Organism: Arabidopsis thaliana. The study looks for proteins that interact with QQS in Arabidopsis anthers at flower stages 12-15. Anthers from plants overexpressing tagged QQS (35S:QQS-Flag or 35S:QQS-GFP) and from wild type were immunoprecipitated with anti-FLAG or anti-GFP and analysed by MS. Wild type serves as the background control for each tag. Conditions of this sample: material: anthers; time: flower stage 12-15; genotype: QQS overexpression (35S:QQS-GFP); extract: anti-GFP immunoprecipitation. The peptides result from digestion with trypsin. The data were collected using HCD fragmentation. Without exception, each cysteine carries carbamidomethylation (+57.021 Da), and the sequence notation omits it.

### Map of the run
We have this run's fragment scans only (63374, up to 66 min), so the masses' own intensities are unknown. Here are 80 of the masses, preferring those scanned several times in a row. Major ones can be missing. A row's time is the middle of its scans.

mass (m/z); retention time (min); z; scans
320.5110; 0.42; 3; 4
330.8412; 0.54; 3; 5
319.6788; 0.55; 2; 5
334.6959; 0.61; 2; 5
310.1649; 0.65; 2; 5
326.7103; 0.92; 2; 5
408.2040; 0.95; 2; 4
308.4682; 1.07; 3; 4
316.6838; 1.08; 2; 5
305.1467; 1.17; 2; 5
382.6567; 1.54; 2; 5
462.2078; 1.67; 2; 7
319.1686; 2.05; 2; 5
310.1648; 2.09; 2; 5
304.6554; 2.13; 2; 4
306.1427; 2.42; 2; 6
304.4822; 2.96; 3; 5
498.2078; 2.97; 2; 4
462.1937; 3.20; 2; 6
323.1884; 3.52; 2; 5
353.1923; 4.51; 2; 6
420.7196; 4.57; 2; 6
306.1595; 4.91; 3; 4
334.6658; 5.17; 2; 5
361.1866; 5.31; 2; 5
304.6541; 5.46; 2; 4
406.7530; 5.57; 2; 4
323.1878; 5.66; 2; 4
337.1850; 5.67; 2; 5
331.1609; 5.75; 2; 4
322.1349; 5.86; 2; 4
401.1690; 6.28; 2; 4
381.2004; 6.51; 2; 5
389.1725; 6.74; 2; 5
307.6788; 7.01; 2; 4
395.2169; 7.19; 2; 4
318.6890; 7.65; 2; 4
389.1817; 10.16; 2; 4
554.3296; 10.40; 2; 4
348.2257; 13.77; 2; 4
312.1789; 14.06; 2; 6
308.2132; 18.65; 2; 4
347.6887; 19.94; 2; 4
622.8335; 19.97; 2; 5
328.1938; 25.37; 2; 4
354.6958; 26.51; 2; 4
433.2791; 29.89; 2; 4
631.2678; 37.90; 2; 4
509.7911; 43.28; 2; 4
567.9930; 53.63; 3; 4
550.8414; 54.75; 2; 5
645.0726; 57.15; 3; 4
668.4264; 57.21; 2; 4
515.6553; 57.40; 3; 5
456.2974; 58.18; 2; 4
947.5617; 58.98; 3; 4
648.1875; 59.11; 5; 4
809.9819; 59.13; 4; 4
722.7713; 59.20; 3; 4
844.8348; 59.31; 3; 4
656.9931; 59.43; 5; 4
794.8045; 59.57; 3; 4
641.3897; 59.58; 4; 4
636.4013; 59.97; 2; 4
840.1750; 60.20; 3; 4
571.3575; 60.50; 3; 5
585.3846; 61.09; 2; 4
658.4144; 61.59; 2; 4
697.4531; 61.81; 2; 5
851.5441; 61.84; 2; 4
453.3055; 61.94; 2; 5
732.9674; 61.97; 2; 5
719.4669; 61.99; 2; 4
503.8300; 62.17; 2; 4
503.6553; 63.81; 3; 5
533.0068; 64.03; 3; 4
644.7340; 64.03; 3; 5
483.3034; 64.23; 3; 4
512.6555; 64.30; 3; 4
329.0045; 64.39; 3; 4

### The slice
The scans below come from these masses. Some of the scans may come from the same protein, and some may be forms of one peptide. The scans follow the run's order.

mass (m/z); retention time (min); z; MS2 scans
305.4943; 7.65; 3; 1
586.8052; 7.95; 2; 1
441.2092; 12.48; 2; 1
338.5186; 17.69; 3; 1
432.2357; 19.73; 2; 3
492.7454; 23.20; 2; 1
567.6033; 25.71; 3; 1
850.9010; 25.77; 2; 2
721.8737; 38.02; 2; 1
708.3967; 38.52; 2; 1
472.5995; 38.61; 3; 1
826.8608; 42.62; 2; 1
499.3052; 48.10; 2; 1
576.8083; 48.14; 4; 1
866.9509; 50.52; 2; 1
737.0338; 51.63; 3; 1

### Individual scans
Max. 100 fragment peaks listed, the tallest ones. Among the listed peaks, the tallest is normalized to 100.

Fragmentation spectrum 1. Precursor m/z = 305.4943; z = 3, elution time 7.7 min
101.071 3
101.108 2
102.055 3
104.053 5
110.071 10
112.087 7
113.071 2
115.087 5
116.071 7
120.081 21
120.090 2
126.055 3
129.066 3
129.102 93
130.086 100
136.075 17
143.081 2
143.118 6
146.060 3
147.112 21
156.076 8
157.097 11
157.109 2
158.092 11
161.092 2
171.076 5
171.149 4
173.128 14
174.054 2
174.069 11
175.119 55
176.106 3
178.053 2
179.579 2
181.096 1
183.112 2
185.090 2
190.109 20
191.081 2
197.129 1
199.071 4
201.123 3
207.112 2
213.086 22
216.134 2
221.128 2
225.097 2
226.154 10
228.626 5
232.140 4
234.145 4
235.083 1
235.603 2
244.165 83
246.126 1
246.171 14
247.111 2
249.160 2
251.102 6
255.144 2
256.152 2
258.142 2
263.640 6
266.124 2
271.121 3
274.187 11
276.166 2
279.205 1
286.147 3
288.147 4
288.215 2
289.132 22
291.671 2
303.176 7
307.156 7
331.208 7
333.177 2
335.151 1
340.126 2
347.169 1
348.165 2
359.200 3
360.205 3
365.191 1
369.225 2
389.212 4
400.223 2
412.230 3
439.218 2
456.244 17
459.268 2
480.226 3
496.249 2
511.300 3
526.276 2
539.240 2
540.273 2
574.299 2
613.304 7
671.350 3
Candidates, best first:
- TSISHDVR	0.90
Peaks accounted for: H immonium = 110.07, R-NH3 immonium = 112.09, y1-H2O = 157.11, y1-NH3 = 158.09, a2 = 161.09, b2-H2O = 171.08, y1 = 175.12, y4++ = 263.64, y2 = 274.19, y5++ = 307.16, y3 = 389.21, y4 = 526.28, y5 = 613.30

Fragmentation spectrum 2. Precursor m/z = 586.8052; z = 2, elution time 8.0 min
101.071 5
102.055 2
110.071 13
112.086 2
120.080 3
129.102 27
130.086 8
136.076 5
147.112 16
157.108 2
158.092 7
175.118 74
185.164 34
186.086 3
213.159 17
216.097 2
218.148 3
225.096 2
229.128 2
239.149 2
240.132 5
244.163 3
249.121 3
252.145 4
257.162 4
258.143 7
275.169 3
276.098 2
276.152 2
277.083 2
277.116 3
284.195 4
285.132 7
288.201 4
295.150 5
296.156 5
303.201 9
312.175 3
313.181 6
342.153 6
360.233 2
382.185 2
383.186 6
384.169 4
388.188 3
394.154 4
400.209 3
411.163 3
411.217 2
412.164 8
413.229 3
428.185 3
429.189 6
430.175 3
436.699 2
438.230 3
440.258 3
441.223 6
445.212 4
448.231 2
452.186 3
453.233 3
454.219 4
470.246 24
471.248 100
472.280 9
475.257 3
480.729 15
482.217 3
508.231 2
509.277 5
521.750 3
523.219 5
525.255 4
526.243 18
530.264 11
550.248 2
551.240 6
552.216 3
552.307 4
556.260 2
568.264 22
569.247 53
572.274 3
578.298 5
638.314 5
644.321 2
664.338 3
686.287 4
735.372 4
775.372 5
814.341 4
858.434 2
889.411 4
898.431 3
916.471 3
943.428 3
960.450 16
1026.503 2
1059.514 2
Candidates, best first:
- IVANHEAYQK	0.99
Peaks accounted for: Q immonium = 101.07, E immonium = 102.06, H immonium = 110.07, y1-H2O = 129.10, y1-NH3 = 130.09, Y immonium = 136.08, y1 = 147.11, a2 = 185.16, b2 = 213.16, y2-H2O = 257.16, y2-NH3 = 258.14, y2 = 275.17, b3 = 284.20, y6++ = 388.19, y7-NH3++ = 436.70, y3 = 438.23, y7++ = 445.21, internal ANHE = 452.19, y8++ = 480.73, y4 = 509.28, y9-NH3++ = 521.75, y9++ = 530.26, p-NH3++ = 578.30, y5 = 638.31, b6 = 664.34, b7 = 735.37, y6 = 775.37, y7 = 889.41, b8 = 898.43, y8-NH3 = 943.43, y8 = 960.45, b9 = 1026.50, y9 = 1059.51

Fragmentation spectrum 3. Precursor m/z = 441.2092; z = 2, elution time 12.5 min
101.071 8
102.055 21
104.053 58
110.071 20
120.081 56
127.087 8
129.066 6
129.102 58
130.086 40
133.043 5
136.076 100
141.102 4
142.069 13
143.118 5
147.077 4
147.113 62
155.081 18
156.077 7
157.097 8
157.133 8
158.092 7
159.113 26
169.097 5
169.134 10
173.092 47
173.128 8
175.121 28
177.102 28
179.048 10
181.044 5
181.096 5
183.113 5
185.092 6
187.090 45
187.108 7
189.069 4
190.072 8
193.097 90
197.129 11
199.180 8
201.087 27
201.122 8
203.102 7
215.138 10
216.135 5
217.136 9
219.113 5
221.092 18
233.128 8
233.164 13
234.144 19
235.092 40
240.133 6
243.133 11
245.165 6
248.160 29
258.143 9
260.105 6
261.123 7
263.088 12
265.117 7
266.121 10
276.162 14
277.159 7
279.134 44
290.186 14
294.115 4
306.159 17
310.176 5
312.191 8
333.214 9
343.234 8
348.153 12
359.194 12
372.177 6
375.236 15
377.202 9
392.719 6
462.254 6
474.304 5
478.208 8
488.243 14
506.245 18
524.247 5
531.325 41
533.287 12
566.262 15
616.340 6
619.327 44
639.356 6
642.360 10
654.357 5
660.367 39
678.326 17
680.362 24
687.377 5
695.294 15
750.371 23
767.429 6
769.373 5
Candidates, best first:
- MMIEETK	0.95
Peaks accounted for: E immonium = 102.06, M immonium = 104.05, y1-H2O = 129.10, y1-NH3 = 130.09, y1 = 147.11, a2 = 235.09, y2 = 248.16, b2 = 263.09, y3-H2O = 359.19, internal IEE = 372.18, y3 = 377.20, y4 = 506.25, y5 = 619.33, y6 = 750.37
Further peaks fit a co-eluting peptide: GYEGVVTR [z=2] - y1 = 175.12, b2 = 221.09, y3 = 375.24, y4 = 474.30, y5 = 531.33, y6 = 660.37

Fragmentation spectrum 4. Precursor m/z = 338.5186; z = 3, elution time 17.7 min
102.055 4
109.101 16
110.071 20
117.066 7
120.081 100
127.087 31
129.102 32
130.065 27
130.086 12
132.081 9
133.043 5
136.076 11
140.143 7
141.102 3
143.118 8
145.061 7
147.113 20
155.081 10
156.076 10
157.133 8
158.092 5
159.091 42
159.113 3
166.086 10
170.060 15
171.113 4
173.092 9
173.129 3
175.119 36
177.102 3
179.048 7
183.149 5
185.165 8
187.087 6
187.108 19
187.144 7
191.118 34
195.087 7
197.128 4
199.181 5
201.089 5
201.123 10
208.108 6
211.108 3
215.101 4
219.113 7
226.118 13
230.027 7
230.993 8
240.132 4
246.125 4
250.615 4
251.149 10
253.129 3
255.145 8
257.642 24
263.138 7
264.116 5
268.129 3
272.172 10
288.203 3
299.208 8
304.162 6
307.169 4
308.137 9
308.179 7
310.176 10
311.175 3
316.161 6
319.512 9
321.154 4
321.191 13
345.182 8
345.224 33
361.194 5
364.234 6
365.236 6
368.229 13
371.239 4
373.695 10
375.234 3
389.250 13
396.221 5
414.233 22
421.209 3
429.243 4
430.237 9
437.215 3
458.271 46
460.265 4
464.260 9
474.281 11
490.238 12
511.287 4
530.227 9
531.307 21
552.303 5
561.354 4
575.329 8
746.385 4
Candidates, best first:
- GPLGHIEYK	0.99
Peaks accounted for: E immonium = 102.06, H immonium = 110.07, a2 = 127.09, y1-H2O = 129.10, y1-NH3 = 130.09, Y immonium = 136.08, y1 = 147.11, b2 = 155.08, y3-H2O++ = 211.11, y2 = 310.18, y8+++ = 319.51, y5++ = 345.18, y6++ = 373.70, y3-H2O = 421.21, y7++ = 430.24, y4 = 552.30, b6 = 575.33, y6 = 746.39

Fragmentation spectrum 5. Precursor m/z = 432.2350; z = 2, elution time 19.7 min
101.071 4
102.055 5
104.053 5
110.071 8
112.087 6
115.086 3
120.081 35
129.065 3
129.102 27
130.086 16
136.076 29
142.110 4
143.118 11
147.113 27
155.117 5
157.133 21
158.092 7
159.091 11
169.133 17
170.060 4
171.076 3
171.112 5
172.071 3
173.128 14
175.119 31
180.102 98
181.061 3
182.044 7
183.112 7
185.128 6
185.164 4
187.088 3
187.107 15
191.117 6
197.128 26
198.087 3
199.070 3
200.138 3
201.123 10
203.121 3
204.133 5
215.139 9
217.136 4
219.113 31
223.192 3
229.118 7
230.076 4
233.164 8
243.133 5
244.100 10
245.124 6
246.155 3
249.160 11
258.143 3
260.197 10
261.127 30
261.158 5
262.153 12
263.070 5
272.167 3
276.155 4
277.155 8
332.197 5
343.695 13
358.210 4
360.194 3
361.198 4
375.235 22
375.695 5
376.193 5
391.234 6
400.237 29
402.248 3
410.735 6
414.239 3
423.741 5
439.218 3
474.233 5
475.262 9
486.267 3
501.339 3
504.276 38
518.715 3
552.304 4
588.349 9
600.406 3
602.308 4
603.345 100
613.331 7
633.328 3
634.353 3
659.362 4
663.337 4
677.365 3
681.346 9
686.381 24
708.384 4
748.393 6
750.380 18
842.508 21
Candidates, best first:
- LM(ox)VELSR	0.99
Peaks accounted for: E immonium = 102.06, M immonium = 104.05, R-NH3 immonium = 112.09, y1-NH3 = 158.09, y1 = 175.12, b2-CH4SO = 197.13, y2-NH3 = 245.12, b2 = 261.13, y2 = 262.15, a3 = 332.20, y6-CH4SO++ = 343.70, y3-NH3 = 358.21, b3 = 360.19, y3 = 375.24, y6++ = 375.70, p-CH4SO++ = 400.24, y4-H2O = 486.27, y4 = 504.28, y5 = 603.35, y6-CH4SO = 686.38, y6 = 750.38

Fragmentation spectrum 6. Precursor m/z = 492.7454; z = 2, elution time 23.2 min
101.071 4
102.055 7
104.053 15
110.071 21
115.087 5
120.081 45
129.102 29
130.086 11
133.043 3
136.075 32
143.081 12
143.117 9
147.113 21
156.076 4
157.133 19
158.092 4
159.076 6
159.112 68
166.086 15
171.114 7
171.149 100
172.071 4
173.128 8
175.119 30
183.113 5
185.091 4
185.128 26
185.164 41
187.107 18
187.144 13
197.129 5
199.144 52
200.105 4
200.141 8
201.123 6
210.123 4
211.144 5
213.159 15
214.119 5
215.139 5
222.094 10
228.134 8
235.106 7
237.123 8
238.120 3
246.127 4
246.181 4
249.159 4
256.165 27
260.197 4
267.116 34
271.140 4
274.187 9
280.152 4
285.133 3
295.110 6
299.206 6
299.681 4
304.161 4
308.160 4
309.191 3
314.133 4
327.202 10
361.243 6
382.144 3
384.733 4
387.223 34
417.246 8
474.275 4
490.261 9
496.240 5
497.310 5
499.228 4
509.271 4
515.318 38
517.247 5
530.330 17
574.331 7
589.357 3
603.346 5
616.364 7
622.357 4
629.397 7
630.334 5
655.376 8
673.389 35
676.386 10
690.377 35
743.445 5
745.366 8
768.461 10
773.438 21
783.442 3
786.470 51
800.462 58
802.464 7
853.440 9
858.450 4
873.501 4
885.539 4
Candidates, best first:
- MYSISEVR	0.99
Peaks accounted for: E immonium = 102.06, M immonium = 104.05, Y immonium = 136.08, y1-NH3 = 158.09, y1 = 175.12, y4-NH3++ = 237.12, a2 = 267.12, y2 = 274.19, b2 = 295.11, b3 = 382.14, y4 = 490.26, y5 = 603.35, y6 = 690.38, y7 = 853.44

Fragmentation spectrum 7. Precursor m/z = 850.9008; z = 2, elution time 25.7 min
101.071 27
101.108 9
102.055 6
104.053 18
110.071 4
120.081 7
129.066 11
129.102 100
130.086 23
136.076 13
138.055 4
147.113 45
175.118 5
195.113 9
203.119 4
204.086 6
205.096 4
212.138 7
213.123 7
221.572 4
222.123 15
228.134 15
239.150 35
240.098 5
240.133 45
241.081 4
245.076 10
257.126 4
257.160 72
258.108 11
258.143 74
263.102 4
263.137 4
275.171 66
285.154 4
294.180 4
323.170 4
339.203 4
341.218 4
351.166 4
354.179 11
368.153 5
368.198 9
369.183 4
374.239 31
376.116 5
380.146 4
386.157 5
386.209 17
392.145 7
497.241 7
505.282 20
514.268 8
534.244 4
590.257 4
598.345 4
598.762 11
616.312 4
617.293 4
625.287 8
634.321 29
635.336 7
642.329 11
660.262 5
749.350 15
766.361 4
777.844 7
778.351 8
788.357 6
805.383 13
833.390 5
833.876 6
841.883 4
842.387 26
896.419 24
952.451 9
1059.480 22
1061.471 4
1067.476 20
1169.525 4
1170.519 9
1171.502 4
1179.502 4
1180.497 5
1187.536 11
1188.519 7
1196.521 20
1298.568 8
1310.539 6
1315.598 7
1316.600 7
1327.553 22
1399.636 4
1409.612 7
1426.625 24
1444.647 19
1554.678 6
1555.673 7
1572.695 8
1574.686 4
Candidates, best first:
- KQEQQYFDEMVQK	0.99
Peaks accounted for: Q immonium = 101.07, a1 = 101.11, E immonium = 102.06, M immonium = 104.05, F immonium = 120.08, y1-H2O = 129.10, y1-NH3 = 130.09, Y immonium = 136.08, y1 = 147.11, internal VQ = 228.13, b2-H2O = 239.15, internal QE-H2O = 240.10, b2-NH3 = 240.13, internal DE = 245.08, internal QQ = 257.13, b2 = 257.16, internal QE = 258.11, y2-NH3 = 258.14, internal FD = 263.10, y2 = 275.17, y3 = 374.24, internal DEM = 376.12, internal FDE = 392.15, b4-NH3 = 497.24, y4 = 505.28, b4 = 514.27, b8++ = 534.24, b9-NH3++ = 590.26, b9++ = 598.76, y5-H2O = 616.31, y5-NH3 = 617.29, b5-NH3 = 625.29, y5 = 634.32, y6 = 749.35, b12++ = 777.84, b12++ iso1 = 778.35, b6-NH3 = 788.36, b6 = 805.38, p-NH3++ = 842.39, y7 = 896.42, b7 = 952.45, y8 = 1059.48, b8 = 1067.48, y9-H2O = 1169.53, y9-NH3 = 1170.52, b9-NH3 = 1179.50, b9-NH3 iso1 = 1180.50, y9 = 1187.54, b9 = 1196.52, y10-NH3 = 1298.57, b10-NH3 = 1310.54, y10 = 1315.60, y10 iso1 = 1316.60, b10 = 1327.55, b11-NH3 = 1409.61, b11 = 1426.63, y11 = 1444.65, b12 = 1554.68, y12-NH3 = 1555.67, y12 = 1572.70

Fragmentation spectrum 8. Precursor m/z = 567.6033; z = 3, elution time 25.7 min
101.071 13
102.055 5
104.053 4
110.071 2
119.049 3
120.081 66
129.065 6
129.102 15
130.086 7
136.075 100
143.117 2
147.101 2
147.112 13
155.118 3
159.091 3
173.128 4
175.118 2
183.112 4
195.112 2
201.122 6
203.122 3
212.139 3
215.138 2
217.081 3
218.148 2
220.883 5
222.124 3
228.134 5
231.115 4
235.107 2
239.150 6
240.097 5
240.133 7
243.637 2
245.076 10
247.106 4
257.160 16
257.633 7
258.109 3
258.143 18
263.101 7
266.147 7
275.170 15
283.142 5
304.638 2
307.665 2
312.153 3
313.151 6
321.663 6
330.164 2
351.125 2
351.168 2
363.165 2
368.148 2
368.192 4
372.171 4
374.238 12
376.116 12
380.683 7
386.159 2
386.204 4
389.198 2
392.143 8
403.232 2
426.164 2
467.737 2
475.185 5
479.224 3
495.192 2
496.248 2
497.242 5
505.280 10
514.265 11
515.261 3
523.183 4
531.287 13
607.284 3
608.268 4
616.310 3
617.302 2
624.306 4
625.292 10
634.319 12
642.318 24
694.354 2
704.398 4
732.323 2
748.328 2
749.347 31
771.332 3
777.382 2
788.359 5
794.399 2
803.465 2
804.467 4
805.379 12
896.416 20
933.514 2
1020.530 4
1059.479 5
The same neutral mass as scan 7, in a different charge state and at about the same time. The peaks in common include that scan's y1, y2, y3, y4, y5, y6, y7 and y8.
Candidates, best first:
- KQEQQYFDEMVQK	0.99
Peaks accounted for: Q immonium = 101.07, E immonium = 102.06, M immonium = 104.05, b2-H2O++ = 120.08, y1-H2O = 129.10, y1-NH3 = 130.09, Y immonium = 136.08, y1 = 147.11, internal MV-CO = 203.12, internal DE-CO = 217.08, internal VQ = 228.13, internal MV = 231.12, internal FD-CO = 235.11, b2-H2O = 239.15, internal QE-H2O = 240.10, b2-NH3 = 240.13, internal DE = 245.08, b2 = 257.16, b4++ = 257.63, internal QE = 258.11, y2-NH3 = 258.14, internal FD = 263.10, y2 = 275.17, b5-NH3++ = 313.15, b5++ = 321.66, b3-H2O = 368.19, y3 = 374.24, internal DEM = 376.12, b3 = 386.20, internal FDE = 392.14, internal YFD = 426.16, internal DEMV = 475.19, b4-H2O = 496.25, y4 = 505.28, b4 = 514.27, internal FDEM = 523.18, y5-H2O = 616.31, b5-H2O = 624.31, b5-NH3 = 625.29, y5 = 634.32, b5 = 642.32, y6-NH3 = 732.32, y6 = 749.35, a6 = 777.38, b6-NH3 = 788.36, b6 = 805.38, y7 = 896.42, y8 = 1059.48

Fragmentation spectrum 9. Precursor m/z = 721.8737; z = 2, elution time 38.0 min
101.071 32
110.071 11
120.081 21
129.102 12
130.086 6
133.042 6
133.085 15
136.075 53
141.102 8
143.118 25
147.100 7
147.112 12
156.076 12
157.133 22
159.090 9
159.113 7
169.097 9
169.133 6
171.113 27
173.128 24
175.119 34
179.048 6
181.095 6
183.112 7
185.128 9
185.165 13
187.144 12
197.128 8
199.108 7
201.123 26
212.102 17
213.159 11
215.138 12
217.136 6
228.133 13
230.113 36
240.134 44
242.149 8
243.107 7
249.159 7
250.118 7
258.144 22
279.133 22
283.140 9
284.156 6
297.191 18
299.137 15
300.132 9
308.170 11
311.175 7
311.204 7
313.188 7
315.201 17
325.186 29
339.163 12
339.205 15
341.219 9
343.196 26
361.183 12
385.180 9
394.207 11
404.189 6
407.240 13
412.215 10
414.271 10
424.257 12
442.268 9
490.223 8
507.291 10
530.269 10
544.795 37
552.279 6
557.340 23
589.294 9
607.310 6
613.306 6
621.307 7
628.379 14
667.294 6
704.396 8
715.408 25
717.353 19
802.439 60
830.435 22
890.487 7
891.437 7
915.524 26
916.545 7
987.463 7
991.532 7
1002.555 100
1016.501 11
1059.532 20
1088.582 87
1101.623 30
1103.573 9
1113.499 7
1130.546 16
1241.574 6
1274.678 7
Candidates, best first:
- AIQNWIQVEGER	0.90
Peaks accounted for: Q immonium = 101.07, a2 = 157.13, W immonium = 159.09, y1 = 175.12, b2 = 185.13, b3 = 313.19, y3 = 361.18, y4 = 490.22, y5 = 589.29, b5 = 613.31, y10-NH3++ = 621.31, y6 = 717.35, y7 = 830.44, y8 = 1016.50, y9 = 1130.55, y10-NH3 = 1241.57

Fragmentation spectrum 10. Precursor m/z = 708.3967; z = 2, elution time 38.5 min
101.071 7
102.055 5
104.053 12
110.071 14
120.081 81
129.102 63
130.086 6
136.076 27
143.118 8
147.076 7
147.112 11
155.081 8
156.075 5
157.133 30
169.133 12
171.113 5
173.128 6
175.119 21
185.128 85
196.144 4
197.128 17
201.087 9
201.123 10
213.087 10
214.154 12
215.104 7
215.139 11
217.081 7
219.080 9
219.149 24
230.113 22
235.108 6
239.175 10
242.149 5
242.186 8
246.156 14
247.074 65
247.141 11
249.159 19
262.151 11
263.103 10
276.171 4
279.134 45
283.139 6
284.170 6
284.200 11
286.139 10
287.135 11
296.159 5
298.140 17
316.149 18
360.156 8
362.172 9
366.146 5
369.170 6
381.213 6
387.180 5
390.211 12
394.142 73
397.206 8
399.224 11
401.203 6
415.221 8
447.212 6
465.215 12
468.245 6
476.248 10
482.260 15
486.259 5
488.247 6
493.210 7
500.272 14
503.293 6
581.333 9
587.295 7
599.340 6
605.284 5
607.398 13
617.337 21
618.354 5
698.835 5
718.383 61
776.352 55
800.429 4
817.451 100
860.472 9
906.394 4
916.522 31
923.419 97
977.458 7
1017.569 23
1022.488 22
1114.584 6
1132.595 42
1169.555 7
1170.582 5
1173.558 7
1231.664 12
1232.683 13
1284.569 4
Candidates, best first:
- LAVDTVVTNLQSR	0.99
Peaks accounted for: Q immonium = 101.07, a2 = 157.13, y1 = 175.12, b2 = 185.13, y2 = 262.15, b3 = 284.20, internal AVD = 286.14, internal VDT-H2O = 298.14, internal VDT = 316.15, b4-H2O = 381.21, y3 = 390.21, b4 = 399.22, internal VDTV = 415.22, b5-H2O = 482.26, b5 = 500.27, y4 = 503.29, b6-H2O = 581.33, b6 = 599.34, y5 = 617.34, y6 = 718.38, y7-NH3 = 800.43, y7 = 817.45, y8 = 916.52, y9 = 1017.57, y10-H2O = 1114.58, y10 = 1132.60, y11 = 1231.66

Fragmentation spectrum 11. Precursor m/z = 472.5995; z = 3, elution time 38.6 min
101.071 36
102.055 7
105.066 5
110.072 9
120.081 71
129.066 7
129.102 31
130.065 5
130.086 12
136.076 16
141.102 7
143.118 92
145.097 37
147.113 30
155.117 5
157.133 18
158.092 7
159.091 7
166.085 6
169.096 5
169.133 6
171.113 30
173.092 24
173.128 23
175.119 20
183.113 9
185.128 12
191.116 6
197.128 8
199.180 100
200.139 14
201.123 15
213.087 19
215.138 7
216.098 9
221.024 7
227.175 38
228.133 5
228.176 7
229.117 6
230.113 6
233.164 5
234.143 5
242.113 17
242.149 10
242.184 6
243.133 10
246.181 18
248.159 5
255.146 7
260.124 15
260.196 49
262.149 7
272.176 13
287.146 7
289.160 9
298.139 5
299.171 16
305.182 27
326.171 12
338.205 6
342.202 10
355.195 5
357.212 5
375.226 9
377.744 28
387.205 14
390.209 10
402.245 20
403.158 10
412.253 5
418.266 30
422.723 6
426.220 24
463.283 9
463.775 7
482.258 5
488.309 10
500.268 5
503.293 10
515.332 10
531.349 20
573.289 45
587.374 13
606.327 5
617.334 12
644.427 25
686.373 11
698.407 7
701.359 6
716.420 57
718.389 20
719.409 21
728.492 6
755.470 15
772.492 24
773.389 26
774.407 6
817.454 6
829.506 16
Same neutral mass as scan 10, at another charge and at about the same time. The peaks in common include that scan's b5, y1, y2, y3, y4, y5, y6 and y7.
Candidates, best first:
- LAVDTVVTNLQSR	0.90
Peaks accounted for: Q immonium = 101.07, a2 = 157.13, y1-NH3 = 158.09, y1 = 175.12, b2 = 185.13, y2 = 262.15, y3 = 390.21, b5-H2O = 482.26, b5 = 500.27, y4 = 503.29, y5 = 617.33, b7 = 698.41, y6-NH3 = 701.36, y6 = 718.39, y7 = 817.45
Further peaks fit a co-eluting peptide: GLQLILGTK [z=2] - y1 = 147.11, b2 = 171.11, y2 = 248.16, b3 = 299.17, y3 = 305.18, b4 = 412.25, y4 = 418.27, y5 = 531.35, y7 = 772.49

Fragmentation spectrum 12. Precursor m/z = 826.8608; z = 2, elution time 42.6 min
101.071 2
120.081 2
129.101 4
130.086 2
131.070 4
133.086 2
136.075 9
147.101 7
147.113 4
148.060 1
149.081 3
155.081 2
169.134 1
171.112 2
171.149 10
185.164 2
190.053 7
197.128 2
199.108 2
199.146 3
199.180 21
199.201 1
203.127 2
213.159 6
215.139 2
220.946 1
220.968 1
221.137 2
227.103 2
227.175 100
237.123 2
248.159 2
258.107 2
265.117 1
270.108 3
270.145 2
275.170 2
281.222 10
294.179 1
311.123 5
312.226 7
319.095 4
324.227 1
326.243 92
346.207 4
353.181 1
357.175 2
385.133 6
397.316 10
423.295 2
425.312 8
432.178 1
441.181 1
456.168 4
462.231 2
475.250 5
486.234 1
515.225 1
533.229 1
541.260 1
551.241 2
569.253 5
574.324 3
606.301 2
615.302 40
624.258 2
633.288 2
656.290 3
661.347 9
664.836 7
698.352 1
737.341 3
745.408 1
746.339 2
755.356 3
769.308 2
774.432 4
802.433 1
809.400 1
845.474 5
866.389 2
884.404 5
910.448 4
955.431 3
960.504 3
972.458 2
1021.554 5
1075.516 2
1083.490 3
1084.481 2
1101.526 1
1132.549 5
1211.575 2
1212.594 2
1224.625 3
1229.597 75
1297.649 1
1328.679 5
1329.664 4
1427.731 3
Candidates, best first: unidentified
A peptide near this m/z would explain some peaks: LLVVPGDDALSVEAQK [z=2] - y1 = 147.11, b2 = 227.18, y2 = 275.17, b3 = 326.24, y3 = 346.21, b4 = 425.31, y4 = 475.25, y6 = 661.35, y7 = 774.43, y8 = 845.47, y9 = 960.50, y11 = 1132.55, y12 = 1229.60, y14 = 1427.73

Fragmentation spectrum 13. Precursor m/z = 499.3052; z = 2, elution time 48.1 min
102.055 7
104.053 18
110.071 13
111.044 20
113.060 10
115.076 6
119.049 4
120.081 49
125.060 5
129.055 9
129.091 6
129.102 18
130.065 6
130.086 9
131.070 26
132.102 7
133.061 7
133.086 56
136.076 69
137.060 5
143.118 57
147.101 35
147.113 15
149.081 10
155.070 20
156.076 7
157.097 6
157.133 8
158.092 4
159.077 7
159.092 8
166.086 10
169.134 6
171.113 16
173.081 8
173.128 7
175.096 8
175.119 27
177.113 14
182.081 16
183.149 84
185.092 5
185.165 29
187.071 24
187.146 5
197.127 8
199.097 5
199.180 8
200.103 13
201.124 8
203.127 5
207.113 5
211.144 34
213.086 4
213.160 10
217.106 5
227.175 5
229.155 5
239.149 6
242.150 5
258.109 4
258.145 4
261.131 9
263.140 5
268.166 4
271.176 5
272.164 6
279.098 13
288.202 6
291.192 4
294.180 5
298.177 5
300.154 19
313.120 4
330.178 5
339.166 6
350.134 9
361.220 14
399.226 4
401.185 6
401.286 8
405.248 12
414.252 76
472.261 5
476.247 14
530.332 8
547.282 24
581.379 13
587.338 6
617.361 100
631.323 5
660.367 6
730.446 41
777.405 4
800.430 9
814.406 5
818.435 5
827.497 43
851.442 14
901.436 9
Candidates, best first:
- GIPLSEILR	0.99
Peaks accounted for: E immonium = 102.06, a2 = 143.12, y1-NH3 = 158.09, b2 = 171.11, y1 = 175.12, b3 = 268.17, y2-NH3 = 271.18, y2 = 288.20, internal PLS = 298.18, y3 = 401.29, y7-H2O++ = 405.25, y7++ = 414.25, y4 = 530.33, y5 = 617.36, y6 = 730.45, y7 = 827.50

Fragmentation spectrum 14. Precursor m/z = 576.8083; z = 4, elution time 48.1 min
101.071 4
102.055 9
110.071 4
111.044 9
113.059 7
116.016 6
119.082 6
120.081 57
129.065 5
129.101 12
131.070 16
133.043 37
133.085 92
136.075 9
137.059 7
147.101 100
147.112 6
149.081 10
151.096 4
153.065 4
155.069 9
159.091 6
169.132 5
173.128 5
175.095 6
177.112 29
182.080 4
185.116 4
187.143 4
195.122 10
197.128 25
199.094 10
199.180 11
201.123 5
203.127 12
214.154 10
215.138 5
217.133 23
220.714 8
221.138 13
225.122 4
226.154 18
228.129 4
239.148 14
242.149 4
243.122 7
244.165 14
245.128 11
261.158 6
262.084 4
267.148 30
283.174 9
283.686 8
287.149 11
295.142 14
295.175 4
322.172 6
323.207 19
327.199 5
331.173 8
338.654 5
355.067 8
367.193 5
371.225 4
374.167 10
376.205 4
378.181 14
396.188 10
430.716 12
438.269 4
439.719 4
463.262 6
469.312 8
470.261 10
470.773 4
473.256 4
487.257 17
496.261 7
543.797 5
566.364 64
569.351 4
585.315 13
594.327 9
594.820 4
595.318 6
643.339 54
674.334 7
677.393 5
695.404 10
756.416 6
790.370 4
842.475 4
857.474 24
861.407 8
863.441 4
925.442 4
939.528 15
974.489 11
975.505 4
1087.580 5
Candidates, best first:
- QIEDAHIAILTCPFEPPKPK	0.99
Peaks accounted for: a1 = 101.07, E immonium = 102.06, H immonium = 110.07, F immonium = 120.08, y1-H2O = 129.10, C(cam) immonium = 133.04, y1 = 147.11, a2 = 214.15, b2-NH3 = 225.12, y2-H2O = 226.15, b2 = 242.15, y2 = 244.17, y5++ = 283.69, internal PPK = 323.21, b6-H2O++ = 338.65, y9+++ = 367.19, internal PFE = 374.17, b8-H2O++ = 430.72, b8++ = 439.72, y4 = 469.31, b9-H2O++ = 487.26, b9++ = 496.26, b10-H2O++ = 543.80, y5 = 566.36, b11-H2O++ = 594.33, b11-NH3++ = 594.82, b11-NH3++ iso1 = 595.32, b12-H2O++ = 674.33, y6-H2O = 677.39, y6 = 695.40, b7-NH3 = 790.37, y7 = 842.48, b8-NH3 = 861.41, y8 = 939.53, b9-NH3 = 974.49, b10-NH3 = 1087.58

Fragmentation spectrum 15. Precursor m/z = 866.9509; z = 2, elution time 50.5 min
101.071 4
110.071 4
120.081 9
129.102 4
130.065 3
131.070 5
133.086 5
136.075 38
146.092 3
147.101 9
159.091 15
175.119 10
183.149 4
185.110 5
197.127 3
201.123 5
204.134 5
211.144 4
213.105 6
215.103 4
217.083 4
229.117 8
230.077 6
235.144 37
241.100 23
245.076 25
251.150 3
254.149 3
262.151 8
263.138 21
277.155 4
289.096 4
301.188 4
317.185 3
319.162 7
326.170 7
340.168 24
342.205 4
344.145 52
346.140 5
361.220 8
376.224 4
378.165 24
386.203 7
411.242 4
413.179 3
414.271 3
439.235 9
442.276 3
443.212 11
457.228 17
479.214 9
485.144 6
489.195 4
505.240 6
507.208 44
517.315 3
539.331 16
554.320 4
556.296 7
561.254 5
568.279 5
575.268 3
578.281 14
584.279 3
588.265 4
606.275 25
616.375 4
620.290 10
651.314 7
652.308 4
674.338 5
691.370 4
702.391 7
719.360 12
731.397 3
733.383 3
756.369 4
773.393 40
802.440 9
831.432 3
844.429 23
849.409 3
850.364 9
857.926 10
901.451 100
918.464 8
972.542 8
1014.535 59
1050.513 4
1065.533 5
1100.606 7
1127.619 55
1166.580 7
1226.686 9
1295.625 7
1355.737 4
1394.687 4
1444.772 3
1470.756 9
Candidates, best first:
- YVDEVIIGAPWEVSR	0.99
Peaks accounted for: Y immonium = 136.08, W immonium = 159.09, y1 = 175.12, internal EV-CO = 201.12, internal VD = 215.10, internal DE-CO = 217.08, internal EV = 229.12, a2 = 235.14, internal DE = 245.08, y2 = 262.15, b2 = 263.14, internal VDE = 344.15, y3 = 361.22, b3 = 378.17, internal PWE = 413.18, internal VDEV = 443.21, internal DEVI = 457.23, a4 = 479.21, b4-H2O = 489.20, b4 = 507.21, a5 = 578.28, b5-H2O = 588.27, b5 = 606.28, b6 = 719.36, y6-NH3 = 756.37, y6 = 773.39, y7 = 844.43, y8 = 901.45, y9 = 1014.54, y10 = 1127.62, y11 = 1226.69, y12 = 1355.74, y13 = 1470.76

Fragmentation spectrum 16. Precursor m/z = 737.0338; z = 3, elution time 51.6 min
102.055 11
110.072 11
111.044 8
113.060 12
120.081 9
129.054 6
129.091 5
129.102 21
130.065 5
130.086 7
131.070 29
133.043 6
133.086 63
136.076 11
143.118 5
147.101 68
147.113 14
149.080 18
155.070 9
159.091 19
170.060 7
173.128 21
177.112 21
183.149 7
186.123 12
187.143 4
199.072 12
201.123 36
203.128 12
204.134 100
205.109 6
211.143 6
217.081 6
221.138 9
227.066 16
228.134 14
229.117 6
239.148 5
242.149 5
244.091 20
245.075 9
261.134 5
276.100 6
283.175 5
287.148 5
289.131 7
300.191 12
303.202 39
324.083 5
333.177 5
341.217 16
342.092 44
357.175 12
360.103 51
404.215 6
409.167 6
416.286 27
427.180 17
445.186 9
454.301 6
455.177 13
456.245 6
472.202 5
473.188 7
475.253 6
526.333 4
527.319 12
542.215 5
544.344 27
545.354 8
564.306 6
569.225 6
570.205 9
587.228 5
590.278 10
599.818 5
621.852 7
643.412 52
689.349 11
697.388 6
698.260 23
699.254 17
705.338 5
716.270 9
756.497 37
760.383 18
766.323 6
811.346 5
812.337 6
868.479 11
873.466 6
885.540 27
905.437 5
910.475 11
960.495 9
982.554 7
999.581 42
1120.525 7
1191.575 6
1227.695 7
Candidates, best first:
- SIVYGGGAAEIACSLAVDAAADK	0.90
Peaks accounted for: E immonium = 102.06, y1-H2O = 129.10, y1-NH3 = 130.09, C(cam) immonium = 133.04, Y immonium = 136.08, y1 = 147.11, a2 = 173.13, b2 = 201.12, b3 = 300.19, y3 = 333.18, y4 = 404.22, y5 = 475.25, y6 = 590.28, y7 = 689.35, y8 = 760.38, y9 = 873.47, b10 = 905.44, y10 = 960.50, y11 = 1120.53, y12 = 1191.58

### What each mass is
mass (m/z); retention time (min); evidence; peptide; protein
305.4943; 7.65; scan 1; TSISHDVR; NIA1 (or a close relative)
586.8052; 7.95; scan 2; IVANHEAYQK; PECT1
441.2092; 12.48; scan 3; MMIEETK; CCT5
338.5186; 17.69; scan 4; GPLGHIEYK; NIA1
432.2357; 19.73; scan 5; LM(ox)VELSR; CCT5
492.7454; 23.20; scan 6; MYSISEVR; NIA1
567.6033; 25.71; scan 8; KQEQQYFDEMVQK; CCT5
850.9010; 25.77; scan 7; KQEQQYFDEMVQK; CCT5
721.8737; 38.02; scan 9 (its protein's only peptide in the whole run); AIQNWIQVEGER; At1g33170 (rests on one peptide)
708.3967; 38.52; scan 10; LAVDTVVTNLQSR; At2g33210
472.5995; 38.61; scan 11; LAVDTVVTNLQSR; At2g33210
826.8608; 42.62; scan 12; unassigned; -
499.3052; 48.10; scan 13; GIPLSEILR; NIA1
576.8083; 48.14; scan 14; QIEDAHIAILTCPFEPPKPK; CCT5
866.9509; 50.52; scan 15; YVDEVIIGAPWEVSR; PECT1
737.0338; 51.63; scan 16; SIVYGGGAAEIACSLAVDAAADK; CCT5

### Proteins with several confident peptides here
- Scans 1, 4, 6 and 13: 4 peptides of Nitrate reductase [NADH] 1 (NIA1, P11832). These scans cover residues 228-236, 547-554, 671-678 and 764-772 of its 917 residues. 1 of the peptides could also come from a close relative.
- Scans 2 and 15: 2 peptides of Ethanolamine-phosphate cytidylyltransferase (PECT1, Q9ZVI9). These scans cover residues 319-333 and 390-399 of its 421 residues.
- Scans 3, 5, 7, 8, 14 and 16: 5 peptides of T-complex protein 1 subunit epsilon (CCT5, O04450). These scans cover residues 86-92, 238-257, 275-287, 389-395 and 413-435 of its 535 residues.